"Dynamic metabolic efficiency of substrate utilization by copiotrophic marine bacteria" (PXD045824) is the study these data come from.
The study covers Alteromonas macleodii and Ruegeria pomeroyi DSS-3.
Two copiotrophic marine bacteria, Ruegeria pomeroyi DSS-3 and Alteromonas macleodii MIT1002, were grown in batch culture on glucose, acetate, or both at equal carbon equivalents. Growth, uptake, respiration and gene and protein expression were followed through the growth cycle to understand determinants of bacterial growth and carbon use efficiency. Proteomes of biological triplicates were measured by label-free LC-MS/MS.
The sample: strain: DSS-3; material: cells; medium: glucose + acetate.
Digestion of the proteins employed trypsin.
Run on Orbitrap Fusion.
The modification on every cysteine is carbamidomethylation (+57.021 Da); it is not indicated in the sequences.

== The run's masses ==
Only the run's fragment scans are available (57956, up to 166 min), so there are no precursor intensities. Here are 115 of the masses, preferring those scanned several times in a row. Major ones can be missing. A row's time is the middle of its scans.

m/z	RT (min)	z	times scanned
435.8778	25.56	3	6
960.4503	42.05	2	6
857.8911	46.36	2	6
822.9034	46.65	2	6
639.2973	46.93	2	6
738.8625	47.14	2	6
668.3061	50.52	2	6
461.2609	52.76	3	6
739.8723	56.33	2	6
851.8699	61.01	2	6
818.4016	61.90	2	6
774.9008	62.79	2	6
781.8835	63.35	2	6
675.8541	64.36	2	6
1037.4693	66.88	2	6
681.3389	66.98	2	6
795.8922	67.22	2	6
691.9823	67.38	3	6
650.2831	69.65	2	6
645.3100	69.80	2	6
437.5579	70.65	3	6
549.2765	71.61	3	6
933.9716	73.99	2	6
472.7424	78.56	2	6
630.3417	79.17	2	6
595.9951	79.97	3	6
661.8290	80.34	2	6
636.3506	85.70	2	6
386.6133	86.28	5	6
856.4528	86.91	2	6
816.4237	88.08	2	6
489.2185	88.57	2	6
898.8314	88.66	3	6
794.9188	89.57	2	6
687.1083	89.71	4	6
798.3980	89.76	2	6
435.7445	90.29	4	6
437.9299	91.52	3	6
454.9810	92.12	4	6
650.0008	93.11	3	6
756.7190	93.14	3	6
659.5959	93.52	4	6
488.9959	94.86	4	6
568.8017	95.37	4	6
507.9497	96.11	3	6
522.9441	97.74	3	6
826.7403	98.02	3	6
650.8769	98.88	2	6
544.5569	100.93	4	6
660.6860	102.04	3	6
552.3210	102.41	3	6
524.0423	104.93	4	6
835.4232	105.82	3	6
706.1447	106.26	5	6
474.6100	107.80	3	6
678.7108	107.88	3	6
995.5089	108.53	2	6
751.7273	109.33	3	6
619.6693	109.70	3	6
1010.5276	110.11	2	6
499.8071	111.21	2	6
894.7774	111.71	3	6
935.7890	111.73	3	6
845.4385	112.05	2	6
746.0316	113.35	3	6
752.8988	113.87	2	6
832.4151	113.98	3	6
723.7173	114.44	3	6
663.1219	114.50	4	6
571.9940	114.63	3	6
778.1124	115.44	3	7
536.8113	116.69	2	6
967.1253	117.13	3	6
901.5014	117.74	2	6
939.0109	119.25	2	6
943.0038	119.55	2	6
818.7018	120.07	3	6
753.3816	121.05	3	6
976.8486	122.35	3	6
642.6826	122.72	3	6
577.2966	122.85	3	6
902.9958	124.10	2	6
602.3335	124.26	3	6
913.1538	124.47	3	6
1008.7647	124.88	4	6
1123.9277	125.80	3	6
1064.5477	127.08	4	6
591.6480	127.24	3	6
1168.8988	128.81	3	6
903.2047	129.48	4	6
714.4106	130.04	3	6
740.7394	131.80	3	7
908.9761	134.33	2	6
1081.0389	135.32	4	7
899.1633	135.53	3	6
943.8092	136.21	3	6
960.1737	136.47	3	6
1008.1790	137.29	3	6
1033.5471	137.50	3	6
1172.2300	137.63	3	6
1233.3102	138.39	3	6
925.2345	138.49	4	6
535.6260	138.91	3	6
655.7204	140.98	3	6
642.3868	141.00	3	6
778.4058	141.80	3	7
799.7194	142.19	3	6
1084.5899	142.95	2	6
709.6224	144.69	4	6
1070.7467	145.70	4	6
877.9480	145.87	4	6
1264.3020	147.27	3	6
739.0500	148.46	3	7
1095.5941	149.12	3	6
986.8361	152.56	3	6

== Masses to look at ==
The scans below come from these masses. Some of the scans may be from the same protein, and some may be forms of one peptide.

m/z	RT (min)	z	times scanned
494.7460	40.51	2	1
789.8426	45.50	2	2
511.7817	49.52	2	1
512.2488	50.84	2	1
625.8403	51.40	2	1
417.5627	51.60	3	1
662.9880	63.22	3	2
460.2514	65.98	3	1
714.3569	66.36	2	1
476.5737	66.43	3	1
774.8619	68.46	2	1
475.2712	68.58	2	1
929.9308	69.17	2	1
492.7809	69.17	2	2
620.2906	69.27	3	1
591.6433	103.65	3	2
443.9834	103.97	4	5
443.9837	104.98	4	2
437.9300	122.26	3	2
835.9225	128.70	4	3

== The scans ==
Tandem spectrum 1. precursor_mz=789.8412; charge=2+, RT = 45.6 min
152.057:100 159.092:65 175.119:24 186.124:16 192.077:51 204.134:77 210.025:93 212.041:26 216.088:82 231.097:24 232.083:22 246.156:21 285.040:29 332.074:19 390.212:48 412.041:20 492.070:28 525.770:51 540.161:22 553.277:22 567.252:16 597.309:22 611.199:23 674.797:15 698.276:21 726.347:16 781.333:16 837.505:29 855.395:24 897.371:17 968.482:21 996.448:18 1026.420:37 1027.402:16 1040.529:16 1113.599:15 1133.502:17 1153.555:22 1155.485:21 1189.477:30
Peak identities: y2 +GK 204.13 | y3 +W 390.21 | y4 +Y 553.28 | y8 996.45 | y9 +H 1133.50 | y9++ 567.25 | y11++ +TN 674.80 | b2 +TE 231.10 | b6 698.28 | b8 +QA 897.37 | b9 +E 1026.42 | b10 +Y 1189.48 | y2-H2O 186.12 | parent-NH3++ 781.33 | immonium W 159.09
Putative IDs: {"TETNHDQAEYWGK": 0.99}
Protein: Methyltransferase, UbiE/COQ5 family (SPO2042, Q5LRT2)

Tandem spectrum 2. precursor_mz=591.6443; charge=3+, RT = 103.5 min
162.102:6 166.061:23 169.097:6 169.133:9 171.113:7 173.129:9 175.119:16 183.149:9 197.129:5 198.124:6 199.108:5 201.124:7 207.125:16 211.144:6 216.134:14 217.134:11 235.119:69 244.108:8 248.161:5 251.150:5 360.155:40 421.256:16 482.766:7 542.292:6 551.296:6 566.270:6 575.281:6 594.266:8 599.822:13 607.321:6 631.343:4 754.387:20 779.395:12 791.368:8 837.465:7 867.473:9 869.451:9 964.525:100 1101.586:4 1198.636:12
Peak identities: y1 +R 175.12 | y3 +FV 421.26 | y5 +AD 607.32 | y6 +F 754.39 | y7 +L 867.47 | y8 +P 964.53 | y8++ 482.77 | y9 +H 1101.59 | y9++ 551.30 | y10 +P 1198.64 | y10++ 599.82 | y13++ +PFD 779.40 | b2 +SK 216.13 | b5 +PFD 575.28 | y9-H2O++ 542.29 | b2-H2O 198.12 | b2-NH3 199.11 | int(PL-CO) 183.15 | int(PH-CO) 207.13 | int(PL) 211.14 | int(PH) 235.12 | int(PFD) 360.16 | int(PFDPH) 594.27
Putative IDs: {"SKPFDPHPLFADFVR": 0.99}
Protein: CTP synthase (pyrG, Q5LTV0)

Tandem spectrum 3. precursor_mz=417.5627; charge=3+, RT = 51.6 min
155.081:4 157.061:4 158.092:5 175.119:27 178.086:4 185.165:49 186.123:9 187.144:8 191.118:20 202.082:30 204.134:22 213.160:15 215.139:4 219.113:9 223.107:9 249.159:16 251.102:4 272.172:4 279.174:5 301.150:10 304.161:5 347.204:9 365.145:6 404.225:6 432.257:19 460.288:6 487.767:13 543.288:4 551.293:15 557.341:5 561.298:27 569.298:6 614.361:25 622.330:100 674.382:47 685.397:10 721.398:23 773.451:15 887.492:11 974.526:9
Peak identities: y1 +R 175.12 | y2 +E 304.16 | y3 +K 432.26 | y4 +E 561.30 | y5 +L 674.38 | y6 +V 773.45 | y7 +N 887.49 | y8 +S 974.53 | y8++ 487.77 | y9++ +Y 569.30 | y1-NH3 158.09 | y4-H2O 543.29 | a2 249.16 | int(SNV) 301.15 | int(YSN) 365.15
Putative IDs: {"IYSNVLEKER": 0.99}
Protein: CTP synthase (pyrG, Q5LTV0)

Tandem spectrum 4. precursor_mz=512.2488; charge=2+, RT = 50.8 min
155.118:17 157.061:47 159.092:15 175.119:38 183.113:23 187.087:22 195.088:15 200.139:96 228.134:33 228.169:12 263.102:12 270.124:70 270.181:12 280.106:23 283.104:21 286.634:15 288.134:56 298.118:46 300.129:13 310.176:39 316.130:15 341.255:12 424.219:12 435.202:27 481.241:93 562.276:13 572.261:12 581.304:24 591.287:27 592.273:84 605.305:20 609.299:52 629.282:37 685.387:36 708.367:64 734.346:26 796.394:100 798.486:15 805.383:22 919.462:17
Peak identities: y2 +YK 310.18 | y3 +N 424.22 | y4 +G 481.24 | y5 +Q 609.30 | y6 +V 708.37 | b2 +EW 316.13 | y5-NH3 592.27 | b2-H2O 298.12 | a2 288.13 | int(QGN) 300.13 | immonium W 159.09
Putative IDs: {"EWVQGNYK": 0.99}
Protein: CTP synthase (pyrG, Q5LTV0)
Further peaks fit a co-eluting peptide: LGRYDEAVGHMER (3+), giving y1 175.12 | y3 435.20 | y4 572.26 | b5 605.31 | y5 629.28 | b6 734.35 | b7 805.38

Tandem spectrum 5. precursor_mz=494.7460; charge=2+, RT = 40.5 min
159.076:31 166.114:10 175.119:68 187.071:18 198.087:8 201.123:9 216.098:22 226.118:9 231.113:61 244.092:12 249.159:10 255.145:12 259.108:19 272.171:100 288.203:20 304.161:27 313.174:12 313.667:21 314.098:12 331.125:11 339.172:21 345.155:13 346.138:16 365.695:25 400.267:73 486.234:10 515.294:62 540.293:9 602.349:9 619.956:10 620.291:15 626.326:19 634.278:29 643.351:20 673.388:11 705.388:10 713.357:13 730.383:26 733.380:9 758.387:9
Peak identities: y1 +R 175.12 | y2 +P 272.17 | y3 +K 400.27 | y4 +D 515.29 | y5 +Q 643.35 | y6 +S 730.38 | y6++ 365.70 | b2 +[Gln->pyro-Glu]-QF 259.11 | b3 +S 346.14 | y2-NH3 255.15 | y5-NH3 626.33 | y5-H2O++ 313.17 | y5-NH3++ 313.67 | y6-NH3 713.36 | a2 231.11 | parent-NH3++ 486.23 | int(SQ-H2O) 198.09 | int(SQ) 216.10 | int(QD) 244.09 | int(SQD) 331.13
Putative IDs: {"[Gln->pyro-Glu]-QFSQDKPR": 0.99}
Protein: CTP synthase (pyrG, Q5LTV0)

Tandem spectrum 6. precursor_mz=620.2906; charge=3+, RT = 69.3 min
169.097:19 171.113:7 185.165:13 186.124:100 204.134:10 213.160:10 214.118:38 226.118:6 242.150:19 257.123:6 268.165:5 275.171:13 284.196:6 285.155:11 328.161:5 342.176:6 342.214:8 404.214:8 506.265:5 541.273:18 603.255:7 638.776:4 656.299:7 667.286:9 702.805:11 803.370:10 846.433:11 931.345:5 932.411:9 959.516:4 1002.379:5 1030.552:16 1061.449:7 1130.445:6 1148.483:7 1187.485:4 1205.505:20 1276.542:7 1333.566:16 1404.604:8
Peak identities: y2 +GK 204.13 | y3 +A 275.17 | y4 +E 404.21 | y5 +H 541.27 | y6 +D 656.30 | y7 +F 803.37 | y8 +E 932.41 | y9 +E 1061.45 | y10 +S 1148.48 | y11 +G 1205.51 | y11++ 603.26 | y12 +A 1276.54 | y12++ 638.78 | y13 +G 1333.57 | y13++ 667.29 | y14 +A 1404.60 | y14++ 702.81 | b2 +NV 214.12 | b3 +A 285.16 | b4 +G 342.18 | y11-H2O 1187.49 | a2 186.12 | int(VA) 171.11 | int(AGI) 242.15 | int(AGAG) 257.12
Putative IDs: {"NVAGIAGAGSEEFDHEAGK": 0.99}
Protein: CTP synthase (pyrG, Q5LTV0)

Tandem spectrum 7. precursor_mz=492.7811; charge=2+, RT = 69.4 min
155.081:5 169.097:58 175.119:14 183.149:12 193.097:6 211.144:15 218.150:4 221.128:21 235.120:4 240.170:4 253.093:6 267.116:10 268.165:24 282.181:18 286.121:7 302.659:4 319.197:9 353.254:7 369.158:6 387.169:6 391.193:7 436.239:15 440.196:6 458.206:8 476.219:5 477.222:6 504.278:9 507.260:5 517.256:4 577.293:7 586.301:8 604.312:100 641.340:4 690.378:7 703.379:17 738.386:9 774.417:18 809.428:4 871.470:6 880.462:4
Peak identities: y2 +AK 218.15 | y3 +T 319.20 | y5 +GM 507.26 | y6 +P 604.31 | y6++ 302.66 | y7 +V 703.38 | y8 +A 774.42 | y9 +P 871.47 | y9++ 436.24 | b2 +LP 211.14 | b3 +A 282.18 | y6-H2O 586.30 | a2 183.15 | int(PG) 155.08 | int(PA) 169.10 | int(PAV) 268.17 | int(PGM) 286.12 | int(PGMT) 387.17 | int(PGMTA) 458.21
Putative IDs: {"LPAVPGMTAK": 0.99}
Protein: Uncharacterized protein (SPO1364a, V5UYE9)

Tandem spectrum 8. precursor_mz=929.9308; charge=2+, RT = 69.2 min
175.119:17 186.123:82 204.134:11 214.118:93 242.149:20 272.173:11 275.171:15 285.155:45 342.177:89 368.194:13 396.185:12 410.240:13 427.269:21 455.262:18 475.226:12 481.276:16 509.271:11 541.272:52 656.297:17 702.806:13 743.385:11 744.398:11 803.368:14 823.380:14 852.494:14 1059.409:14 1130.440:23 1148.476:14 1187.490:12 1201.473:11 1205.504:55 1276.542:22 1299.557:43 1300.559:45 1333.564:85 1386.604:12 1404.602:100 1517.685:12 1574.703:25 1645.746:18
The same neutral mass as scan 6, in a different charge state and at about the same time. The peaks in common include that scan's y6, y7, y10, y11, y12, y13, y14 and y14++.
Peak identities: y2 +GK 204.13 | y3 +A 275.17 | y5 +HE 541.27 | y6 +D 656.30 | y7 +F 803.37 | y10 +SEE 1148.48 | y11 +G 1205.50 | y12 +A 1276.54 | y13 +G 1333.56 | y14 +A 1404.60 | y14++ 702.81 | y15 +I 1517.69 | y16 +G 1574.70 | y17 +A 1645.75 | y17++ 823.38 | b2 +NV 214.12 | b3 +A 285.16 | b4 +G 342.18 | b5 +I 455.26 | y11-H2O 1187.49 | b6-NH3 509.27 | a2 186.12 | a5 427.27 | int(AGI) 242.15
Putative IDs: {"NVAGIAGAGSEEFDHEAGK": 0.99}
Protein: CTP synthase (pyrG, Q5LTV0)

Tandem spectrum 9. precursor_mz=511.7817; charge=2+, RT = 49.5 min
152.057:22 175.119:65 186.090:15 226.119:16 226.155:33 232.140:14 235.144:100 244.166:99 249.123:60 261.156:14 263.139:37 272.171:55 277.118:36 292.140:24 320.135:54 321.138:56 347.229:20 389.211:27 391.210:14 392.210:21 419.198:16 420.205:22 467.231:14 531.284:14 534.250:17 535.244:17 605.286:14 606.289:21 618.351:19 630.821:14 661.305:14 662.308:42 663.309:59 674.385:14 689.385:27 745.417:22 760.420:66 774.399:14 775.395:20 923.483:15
Peak identities: y3 +SIK 347.23 | y6 +AAE 618.35 | y7 +A 689.39 | y8 +A 760.42 | y9 +Y 923.48 | b2 +VY 263.14 | a2 235.14
Putative IDs: {"VYAAAAESIK": 0.99}
Protein: Betaine-aldehyde dehydrogenase (betB, Q5LWM7)

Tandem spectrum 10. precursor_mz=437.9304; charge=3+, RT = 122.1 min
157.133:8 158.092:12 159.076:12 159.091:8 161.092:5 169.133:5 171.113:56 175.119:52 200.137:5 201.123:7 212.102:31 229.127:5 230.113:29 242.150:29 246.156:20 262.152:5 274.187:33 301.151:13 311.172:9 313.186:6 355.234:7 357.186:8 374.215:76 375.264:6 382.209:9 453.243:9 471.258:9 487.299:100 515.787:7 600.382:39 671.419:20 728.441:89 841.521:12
Peak identities: y1 +R 175.12 | y2 +A 246.16 | y3 +Q 374.22 | y4 +L 487.30 | y5 +L 600.38 | y6 +A 671.42 | y7 +G 728.44 | y8 +L 841.52 | b2 +GL 171.11 | b3 +A 242.15 | b6 +SAA 471.26 | y1-NH3 158.09 | y2-NH3 229.13 | y3-NH3 357.19 | b4-H2O 311.17 | b5-H2O 382.21 | b6-H2O 453.24 | int(AS) 159.08 | int(ASA-H2O) 212.10 | int(ASA) 230.11 | int(ASAA) 301.15 | int(LQA) 313.19 | int(LLQ) 355.23
Putative IDs: {"GLASAALGALLQAR": 0.99}
Protein: CTP synthase (pyrG, Q5LTV0)

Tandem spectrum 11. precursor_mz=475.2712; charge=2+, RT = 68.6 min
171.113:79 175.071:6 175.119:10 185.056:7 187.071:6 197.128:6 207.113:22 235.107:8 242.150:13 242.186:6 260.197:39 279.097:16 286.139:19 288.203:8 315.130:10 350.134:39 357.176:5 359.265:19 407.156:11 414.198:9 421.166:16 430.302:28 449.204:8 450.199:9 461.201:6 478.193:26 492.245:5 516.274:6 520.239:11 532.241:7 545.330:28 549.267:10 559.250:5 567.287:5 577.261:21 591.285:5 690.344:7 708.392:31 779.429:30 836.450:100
Peak identities: y2 +LK 260.20 | y3 +V 359.27 | y4 +A 430.30 | y5 +D 545.33 | y6 +Y 708.39 | y7 +A 779.43 | y8 +G 836.45 | b2 +LG 171.11 | b3 +A 242.15 | b5 +YD 520.24 | b7 +AV 690.34 | y2-H2O 242.19 | a5 492.25 | int(DA) 187.07 | int(AY-CO) 207.11 | int(AY) 235.11 | int(YD) 279.10 | int(DAV) 286.14 | int(AYD) 350.13 | int(GAYD) 407.16 | int(YDAV) 449.20
Putative IDs: {"LGAYDAVLK": 0.99}
Protein: CTP synthase (pyrG, Q5LTV0)

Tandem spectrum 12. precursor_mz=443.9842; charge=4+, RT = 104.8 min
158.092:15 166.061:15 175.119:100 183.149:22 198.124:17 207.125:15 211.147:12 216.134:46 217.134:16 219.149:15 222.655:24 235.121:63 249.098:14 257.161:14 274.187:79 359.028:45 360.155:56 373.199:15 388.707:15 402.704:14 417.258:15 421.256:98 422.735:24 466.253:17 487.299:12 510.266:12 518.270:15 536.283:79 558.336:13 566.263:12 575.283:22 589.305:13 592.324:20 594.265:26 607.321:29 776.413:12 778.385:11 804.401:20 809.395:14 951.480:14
The same neutral mass as scan 2, in a different charge state. The peaks in common include scan 2's b2, b5, y1, y3 and y5.
Peak identities: y1 +R 175.12 | y2 +V 274.19 | y3 +F 421.26 | y4 +D 536.28 | y5 +A 607.32 | b2 +SK 216.13 | b5 +PFD 575.28 | b7 +PH 809.40 | b9++ +PL 510.27 | y1-NH3 158.09 | y2-NH3 257.16 | y4-H2O 518.27 | y5-H2O 589.31 | b2-H2O 198.12 | int(PH-CO) 207.13 | int(PH) 235.12 | int(PFD) 360.16 | int(PHPLF) 592.32 | int(PFDPH) 594.27
Putative IDs: {"SKPFDPHPLFADFVR": 0.99}
Protein: CTP synthase (pyrG, Q5LTV0)

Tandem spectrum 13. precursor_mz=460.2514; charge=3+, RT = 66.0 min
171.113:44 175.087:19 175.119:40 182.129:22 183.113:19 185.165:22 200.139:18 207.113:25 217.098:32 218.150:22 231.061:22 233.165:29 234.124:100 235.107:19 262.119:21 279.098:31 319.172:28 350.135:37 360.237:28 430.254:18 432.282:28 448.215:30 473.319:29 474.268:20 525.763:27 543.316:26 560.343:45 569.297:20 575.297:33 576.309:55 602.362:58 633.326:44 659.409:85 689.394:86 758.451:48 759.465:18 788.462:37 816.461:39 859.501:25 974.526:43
Relative to scan 11, the neutral mass is about 429.20 Da heavier. Shared peaks include scan 11's b2. Shifted by that mass: that scan's y2 to 689.39 (y6 here), y3 to 788.46 (y7 here), y4 to 859.50 (y8 here), y5 to 974.53 (y9 here).
Peak identities: y1 +R 175.12 | y3 +GS 319.17 | y4 +E 448.22 | y5 +K 576.31 | y6 +L 689.39 | y7 +V 788.46 | y8 +A 859.50 | y8++ 430.25 | y9 +D 974.53 | y10++ +Y 569.30 | y12++ +GA 633.33 | b2 +LG 171.11 | int(AYD) 350.14
Putative IDs: {"LGAYDAVLKEGSR": 0.90}
Protein: CTP synthase (pyrG, Q5LTV0)
Further peaks fit a co-eluting peptide: IFDDEGVEIGRK (3+), giving y3 360.24 | y4 473.32 | y5 602.36 | y7 758.45

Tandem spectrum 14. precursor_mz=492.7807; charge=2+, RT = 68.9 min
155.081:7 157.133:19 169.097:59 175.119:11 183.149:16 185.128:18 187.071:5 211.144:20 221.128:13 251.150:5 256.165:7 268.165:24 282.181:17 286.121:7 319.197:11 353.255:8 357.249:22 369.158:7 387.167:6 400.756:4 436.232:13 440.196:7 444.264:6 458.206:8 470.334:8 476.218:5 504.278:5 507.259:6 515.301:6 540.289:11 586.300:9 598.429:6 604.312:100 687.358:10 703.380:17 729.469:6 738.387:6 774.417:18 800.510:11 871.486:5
Same precursor as scan 7. Shared peaks include that scan's b2, b3, y3, y5, y6, y7 and y8.
Peak identities: y3 +TAK 319.20 | y5 +GM 507.26 | y6 +P 604.31 | y7 +V 703.38 | y8 +A 774.42 | b2 +LP 211.14 | b3 +A 282.18 | y6-H2O 586.30 | a2 183.15 | int(PG) 155.08 | int(PA) 169.10 | int(PAV) 268.17 | int(PGM) 286.12 | int(PGMT) 387.17 | int(PGMTA) 458.21
Putative IDs: {"LPAVPGMTAK": 0.99}
Protein: Uncharacterized protein (SPO1364a, V5UYE9)

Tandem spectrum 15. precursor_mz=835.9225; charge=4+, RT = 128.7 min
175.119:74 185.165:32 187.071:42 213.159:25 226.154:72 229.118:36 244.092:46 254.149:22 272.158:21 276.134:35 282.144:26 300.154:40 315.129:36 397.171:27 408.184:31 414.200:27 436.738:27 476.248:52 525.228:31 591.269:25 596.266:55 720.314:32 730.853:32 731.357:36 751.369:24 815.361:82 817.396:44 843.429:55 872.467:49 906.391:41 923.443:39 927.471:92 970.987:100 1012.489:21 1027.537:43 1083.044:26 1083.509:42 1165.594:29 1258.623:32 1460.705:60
Peak identities: y1 +R 175.12 | y4 +VSD 476.25 | y5 +D 591.27 | y6 +E 720.31 | y7 +W 906.39 | y12 1460.71 | y12++ 730.85 | y14++ +PK 843.43 | y16++ +PA 927.47 | y17++ +S 970.99 | y18++ +I 1027.54 | b2 +EG 187.07 | b3 +L 300.15 | b10 1012.49 | y19-NH3++ 1083.04 | b3-H2O 282.14 | b4-H2O 397.17 | b5-H2O 525.23 | b6-H2O 596.27 | b9-H2O 923.44 | a3 272.16 | int(VL-CO) 185.17 | int(VL) 213.16 | int(PK) 226.15 | int(LD) 229.12 | int(DQ) 244.09 | int(FQ) 276.13 | int(DQA) 315.13 | int(GLDQ) 414.20 | y12++ isotope 731.36
Putative IDs: {"EGLDQAVLDAFQISPAPKPDLTKWEDVSDR": 0.90}
Protein: CTP synthase (pyrG, Q5LTV0)

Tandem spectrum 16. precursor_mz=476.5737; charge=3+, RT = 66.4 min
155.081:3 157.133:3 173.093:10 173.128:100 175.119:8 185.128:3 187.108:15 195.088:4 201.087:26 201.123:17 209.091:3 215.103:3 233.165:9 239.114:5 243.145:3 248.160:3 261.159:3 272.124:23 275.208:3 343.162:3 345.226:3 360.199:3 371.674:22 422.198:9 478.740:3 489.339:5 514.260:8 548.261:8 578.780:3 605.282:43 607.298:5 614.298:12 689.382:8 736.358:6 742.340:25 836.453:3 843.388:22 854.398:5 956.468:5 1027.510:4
Peak identities: y1 +R 175.12 | y3 +AN 360.20 | y5 +GM 548.26 | y6 +G 605.28 | y7 +H 742.34 | y7++ 371.67 | y8 +T 843.39 | y8++ 422.20 | y9 +L 956.47 | y9++ 478.74 | y10 +A 1027.51 | y10++ 514.26 | y11++ +E 578.78 | y12++ +A 614.30 | b2 +SI 201.12 | a2 173.13 | int(IA-CO) 157.13 | int(AE-CO) 173.09 | int(IA) 185.13 | int(HG) 195.09 | int(AE) 201.09 | int(TH) 239.11 | int(AEA) 272.12
Putative IDs: {"SIAEALTHGGMANR": 0.99}
Protein: CTP synthase (pyrG, Q5LTV0)

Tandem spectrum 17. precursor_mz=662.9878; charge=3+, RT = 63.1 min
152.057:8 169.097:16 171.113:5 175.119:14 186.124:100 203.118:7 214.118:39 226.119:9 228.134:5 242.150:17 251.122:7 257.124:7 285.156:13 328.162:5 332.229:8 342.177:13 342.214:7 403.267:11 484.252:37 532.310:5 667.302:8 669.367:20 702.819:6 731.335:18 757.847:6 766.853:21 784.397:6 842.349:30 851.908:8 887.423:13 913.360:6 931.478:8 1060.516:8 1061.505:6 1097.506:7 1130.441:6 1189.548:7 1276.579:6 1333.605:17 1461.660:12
Against scan 6, this peptide measures about 128.09 Da heavier. Recurring here: that scan's b2, b3 and b4. Moved by the same mass: that scan's y2 to 332.23 (y3 here), y3 to 403.27 (y4 here), y4 to 532.31 (y5 here), y5 to 669.37 (y6 here), y6 to 784.40 (y7 here).
Peak identities: y3 +GKK 332.23 | y4 +A 403.27 | y5 +E 532.31 | y6 +H 669.37 | y7 +D 784.40 | y10 +EEF 1189.55 | y11 +S 1276.58 | y12 +G 1333.61 | y12++ 667.30 | y13++ +A 702.82 | y14 +G 1461.66 | y14++ 731.34 | y15++ +A 766.85 | y17++ +GI 851.91 | y18++ +A 887.42 | b2 +NV 214.12 | b3 +A 285.16 | b4 +G 342.18 | y15-H2O++ 757.85 | a2 186.12 | int(VA) 171.11 | int(VAG) 228.13 | int(AGI) 242.15 | int(AGAG) 257.12
Putative IDs: {"NVAGIAGAGSEEFDHEAGKK": 0.99}
Protein: CTP synthase (pyrG, Q5LTV0)

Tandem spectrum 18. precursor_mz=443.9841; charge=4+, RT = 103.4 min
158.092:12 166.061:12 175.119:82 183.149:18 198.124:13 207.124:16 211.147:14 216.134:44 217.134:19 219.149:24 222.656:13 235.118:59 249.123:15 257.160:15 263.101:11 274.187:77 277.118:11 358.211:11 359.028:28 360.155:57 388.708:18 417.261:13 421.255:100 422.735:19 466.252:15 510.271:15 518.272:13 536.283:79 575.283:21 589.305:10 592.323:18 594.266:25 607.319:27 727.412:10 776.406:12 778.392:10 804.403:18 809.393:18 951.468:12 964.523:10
Same precursor as scan 12. The peaks in common include that scan's b5, b7, b9++, y1, y2, y3, y4 and y5.
Peak identities: y1 +R 175.12 | y2 +V 274.19 | y3 +F 421.26 | y4 +D 536.28 | y5 +A 607.32 | y8 +PLF 964.52 | b2 +SK 216.13 | b5 +PFD 575.28 | b7 +PH 809.39 | b9++ +PL 510.27 | y1-NH3 158.09 | y2-NH3 257.16 | y4-H2O 518.27 | y5-H2O 589.31 | b2-H2O 198.12 | int(PH-CO) 207.12 | int(PH) 235.12 | int(FD) 263.10 | int(PLF) 358.21 | int(PFD) 360.16 | int(PHPLF) 592.32 | int(PFDPH) 594.27
Putative IDs: {"SKPFDPHPLFADFVR": 0.99}
Protein: CTP synthase (pyrG, Q5LTV0)

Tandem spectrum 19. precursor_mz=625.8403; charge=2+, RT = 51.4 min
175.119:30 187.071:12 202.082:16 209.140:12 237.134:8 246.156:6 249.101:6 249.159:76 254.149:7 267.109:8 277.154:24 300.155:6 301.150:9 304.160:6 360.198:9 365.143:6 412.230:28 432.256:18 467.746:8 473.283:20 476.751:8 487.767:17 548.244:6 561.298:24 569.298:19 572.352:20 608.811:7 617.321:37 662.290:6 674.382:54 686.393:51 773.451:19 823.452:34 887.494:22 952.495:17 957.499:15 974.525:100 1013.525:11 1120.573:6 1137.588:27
The same neutral mass as scan 3, at another charge and at about the same time. The peaks in common include that scan's y3, y4, y5, y6, y7, y8, y8++ and y9++.
Peak identities: y1 +R 175.12 | y2 +E 304.16 | y3 +K 432.26 | y4 +E 561.30 | y5 +L 674.38 | y6 +V 773.45 | y7 +N 887.49 | y8 +S 974.53 | y8++ 487.77 | y9 +Y 1137.59 | y9++ 569.30 | b2 +IY 277.15 | y8-NH3 957.50 | y9-NH3 1120.57 | a2 249.16 | parent-NH3++ 617.32 | int(SN) 202.08 | int(SNV) 301.15 | int(YSN) 365.14
Putative IDs: {"IYSNVLEKER": 0.99}
Protein: CTP synthase (pyrG, Q5LTV0)
Further peaks fit a co-eluting peptide: EGIEHNVLNAR (2+), giving b2 187.07 | y2 246.16 | b3 300.16 | y3 360.20 | y4 473.28 | y5 572.35 | y6 686.39 | y7 823.45 | y8 952.50

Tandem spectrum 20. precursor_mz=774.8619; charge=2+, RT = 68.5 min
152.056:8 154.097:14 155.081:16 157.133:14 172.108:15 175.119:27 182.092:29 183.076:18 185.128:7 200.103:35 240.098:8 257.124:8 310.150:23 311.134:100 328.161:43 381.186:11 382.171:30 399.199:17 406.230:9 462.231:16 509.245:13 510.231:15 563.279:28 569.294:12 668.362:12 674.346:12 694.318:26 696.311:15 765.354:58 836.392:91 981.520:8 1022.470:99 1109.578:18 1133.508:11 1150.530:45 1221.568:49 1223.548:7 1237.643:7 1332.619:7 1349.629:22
Peak identities: y1 +R 175.12 | y4 +GTE 462.23 | y5 +T 563.28 | y6 +M 694.32 | y7 +A 765.35 | y8 +A 836.39 | y9 +W 1022.47 | y10 +Q 1150.53 | y11 +A 1221.57 | y12 +Q 1349.63 | b2 +QA 200.10 | b3 +Q 328.16 | b4 +A 399.20 | y10-NH3 1133.51 | b2-H2O 182.09 | b2-NH3 183.08 | b3-H2O 310.15 | b3-NH3 311.13 | b4-H2O 381.19 | b4-NH3 382.17 | b5-H2O 509.25 | b5-NH3 510.23 | b6-NH3 696.31 | a2 172.11
Putative IDs: {"QAQAQWAAMTGTER": 0.99}
Protein: Betaine-aldehyde dehydrogenase (betB, Q5LWM7)

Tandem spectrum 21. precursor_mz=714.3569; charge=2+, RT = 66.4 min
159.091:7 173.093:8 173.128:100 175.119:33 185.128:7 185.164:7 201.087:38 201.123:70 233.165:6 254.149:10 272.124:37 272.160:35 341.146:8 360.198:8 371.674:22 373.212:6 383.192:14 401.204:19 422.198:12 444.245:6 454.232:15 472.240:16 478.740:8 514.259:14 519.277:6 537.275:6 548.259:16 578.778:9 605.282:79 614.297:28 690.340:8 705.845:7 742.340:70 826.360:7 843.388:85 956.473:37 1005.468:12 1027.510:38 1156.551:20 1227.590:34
Same neutral mass as scan 16, at another charge and at about the same time. Shared peaks include scan 16's y8, y8++, y9, y9++, y10, y10++, y11++ and y12++.
Peak identities: y1 +R 175.12 | y3 +AN 360.20 | y5 +GM 548.26 | y6 +G 605.28 | y7 +H 742.34 | y7++ 371.67 | y8 +T 843.39 | y8++ 422.20 | y9 +L 956.47 | y9++ 478.74 | y10 +A 1027.51 | y10++ 514.26 | y11 +E 1156.55 | y11++ 578.78 | y12 +A 1227.59 | y12++ 614.30 | b2 +SI 201.12 | b3 +A 272.16 | b4 +E 401.20 | b5 +A 472.24 | y8-NH3 826.36 | b3-H2O 254.15 | b4-H2O 383.19 | b5-H2O 454.23 | a2 173.13 | a5 444.25 | parent-NH3++ 705.85 | int(AE-CO) 173.09 | int(IA) 185.13 | int(AE) 201.09 | int(AEA) 272.12
Putative IDs: {"SIAEALTHGGMANR": 0.99}
Protein: CTP synthase (pyrG, Q5LTV0)

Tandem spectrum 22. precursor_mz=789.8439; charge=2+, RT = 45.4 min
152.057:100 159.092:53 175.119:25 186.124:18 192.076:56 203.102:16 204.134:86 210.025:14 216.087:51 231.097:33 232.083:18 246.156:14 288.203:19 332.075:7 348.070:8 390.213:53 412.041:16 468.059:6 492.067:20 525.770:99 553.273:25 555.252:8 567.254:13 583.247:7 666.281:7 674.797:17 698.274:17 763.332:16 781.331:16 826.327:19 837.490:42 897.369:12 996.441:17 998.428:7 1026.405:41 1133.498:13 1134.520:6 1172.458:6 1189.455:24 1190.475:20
The same precursor as scan 1 and at about the same time. Recurring here: scan 1's b9, y2, y3, y4, y8, y9, y9++ and y11++.
Peak identities: y2 +GK 204.13 | y3 +W 390.21 | y4 +Y 553.27 | y8 996.44 | y9 +H 1133.50 | y9++ 567.25 | y11++ +TN 674.80 | b2 +TE 231.10 | b5 +TNH 583.25 | b6 +D 698.27 | b7 +Q 826.33 | b8 +A 897.37 | b9 +E 1026.41 | y2-H2O 186.12 | y11-NH3++ 666.28 | b10-NH3 1172.46 | a2 203.10 | a5 555.25 | parent-NH3++ 781.33 | immonium W 159.09
Putative IDs: {"TETNHDQAEYWGK": 0.99}
Protein: Methyltransferase, UbiE/COQ5 family (SPO2042, Q5LRT2)

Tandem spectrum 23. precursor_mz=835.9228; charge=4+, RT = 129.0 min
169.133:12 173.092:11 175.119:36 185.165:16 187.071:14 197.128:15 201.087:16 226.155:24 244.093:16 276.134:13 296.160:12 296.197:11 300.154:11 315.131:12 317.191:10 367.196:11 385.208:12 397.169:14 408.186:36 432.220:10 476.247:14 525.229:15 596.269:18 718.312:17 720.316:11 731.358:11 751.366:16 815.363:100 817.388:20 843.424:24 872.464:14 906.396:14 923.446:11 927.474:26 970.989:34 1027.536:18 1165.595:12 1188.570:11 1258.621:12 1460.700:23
Same precursor as scan 15 and at about the same time. The peaks in common include that scan's y4, y6, y7, y12, y14++, y16++, y17++ and y18++.
Peak identities: y1 +R 175.12 | y4 +VSD 476.25 | y6 +ED 720.32 | y7 +W 906.40 | y12 1460.70 | y14++ +PK 843.42 | y16++ +PA 927.47 | y17++ +S 970.99 | y18++ +I 1027.54 | b2 +EG 187.07 | b3 +L 300.15 | b4-H2O 397.17 | b5-H2O 525.23 | b6-H2O 596.27 | b9-H2O 923.45 | int(DQA) 315.13
Putative IDs: {"EGLDQAVLDAFQISPAPKPDLTKWEDVSDR": 0.90}
Protein: CTP synthase (pyrG, Q5LTV0)

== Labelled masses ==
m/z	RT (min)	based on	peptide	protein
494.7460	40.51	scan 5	[Gln->pyro-Glu]-QFSQDKPR	pyrG
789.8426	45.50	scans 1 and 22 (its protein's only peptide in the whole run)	TETNHDQAEYWGK	Methyltransferase, UbiE/COQ5 family (Q5LRT2) (rests on one peptide)
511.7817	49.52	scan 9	VYAAAAESIK	betB
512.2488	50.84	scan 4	EWVQGNYK	pyrG
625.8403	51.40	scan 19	IYSNVLEKER	pyrG
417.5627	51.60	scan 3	IYSNVLEKER	pyrG
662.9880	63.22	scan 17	NVAGIAGAGSEEFDHEAGKK	pyrG
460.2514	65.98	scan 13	LGAYDAVLKEGSR	pyrG
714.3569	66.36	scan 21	SIAEALTHGGMANR	pyrG
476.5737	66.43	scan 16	SIAEALTHGGMANR	pyrG
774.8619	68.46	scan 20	QAQAQWAAMTGTER	betB
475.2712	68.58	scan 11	LGAYDAVLK	pyrG
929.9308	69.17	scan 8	NVAGIAGAGSEEFDHEAGK	pyrG
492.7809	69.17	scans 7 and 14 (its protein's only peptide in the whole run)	LPAVPGMTAK	Uncharacterized protein (V5UYE9) (rests on one peptide)
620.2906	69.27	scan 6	NVAGIAGAGSEEFDHEAGK	pyrG
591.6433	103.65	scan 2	SKPFDPHPLFADFVR	pyrG
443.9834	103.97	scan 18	SKPFDPHPLFADFVR	pyrG
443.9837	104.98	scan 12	SKPFDPHPLFADFVR	pyrG
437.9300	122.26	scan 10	GLASAALGALLQAR	pyrG
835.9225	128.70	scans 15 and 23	EGLDQAVLDAFQISPAPKPDLTKWEDVSDR	pyrG

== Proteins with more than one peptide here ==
- Scans 2, 3, 4, 5, 6, 8, 10, 11, 12, 13, 15, 16, 17, 18, 19, 21 and 23: 11 peptides of CTP synthase (pyrG, Q5LTV0). These scans cover residues 18-31, 94-103, 158-165, 253-282, 307-320, 393-412, 423-430, 445-457 and 524-538 of its 547 residues.
- Scans 9 and 20: 2 peptides of Betaine-aldehyde dehydrogenase (betB, Q5LWM7). These scans cover residues 55-68 and 236-245 of its 484 residues.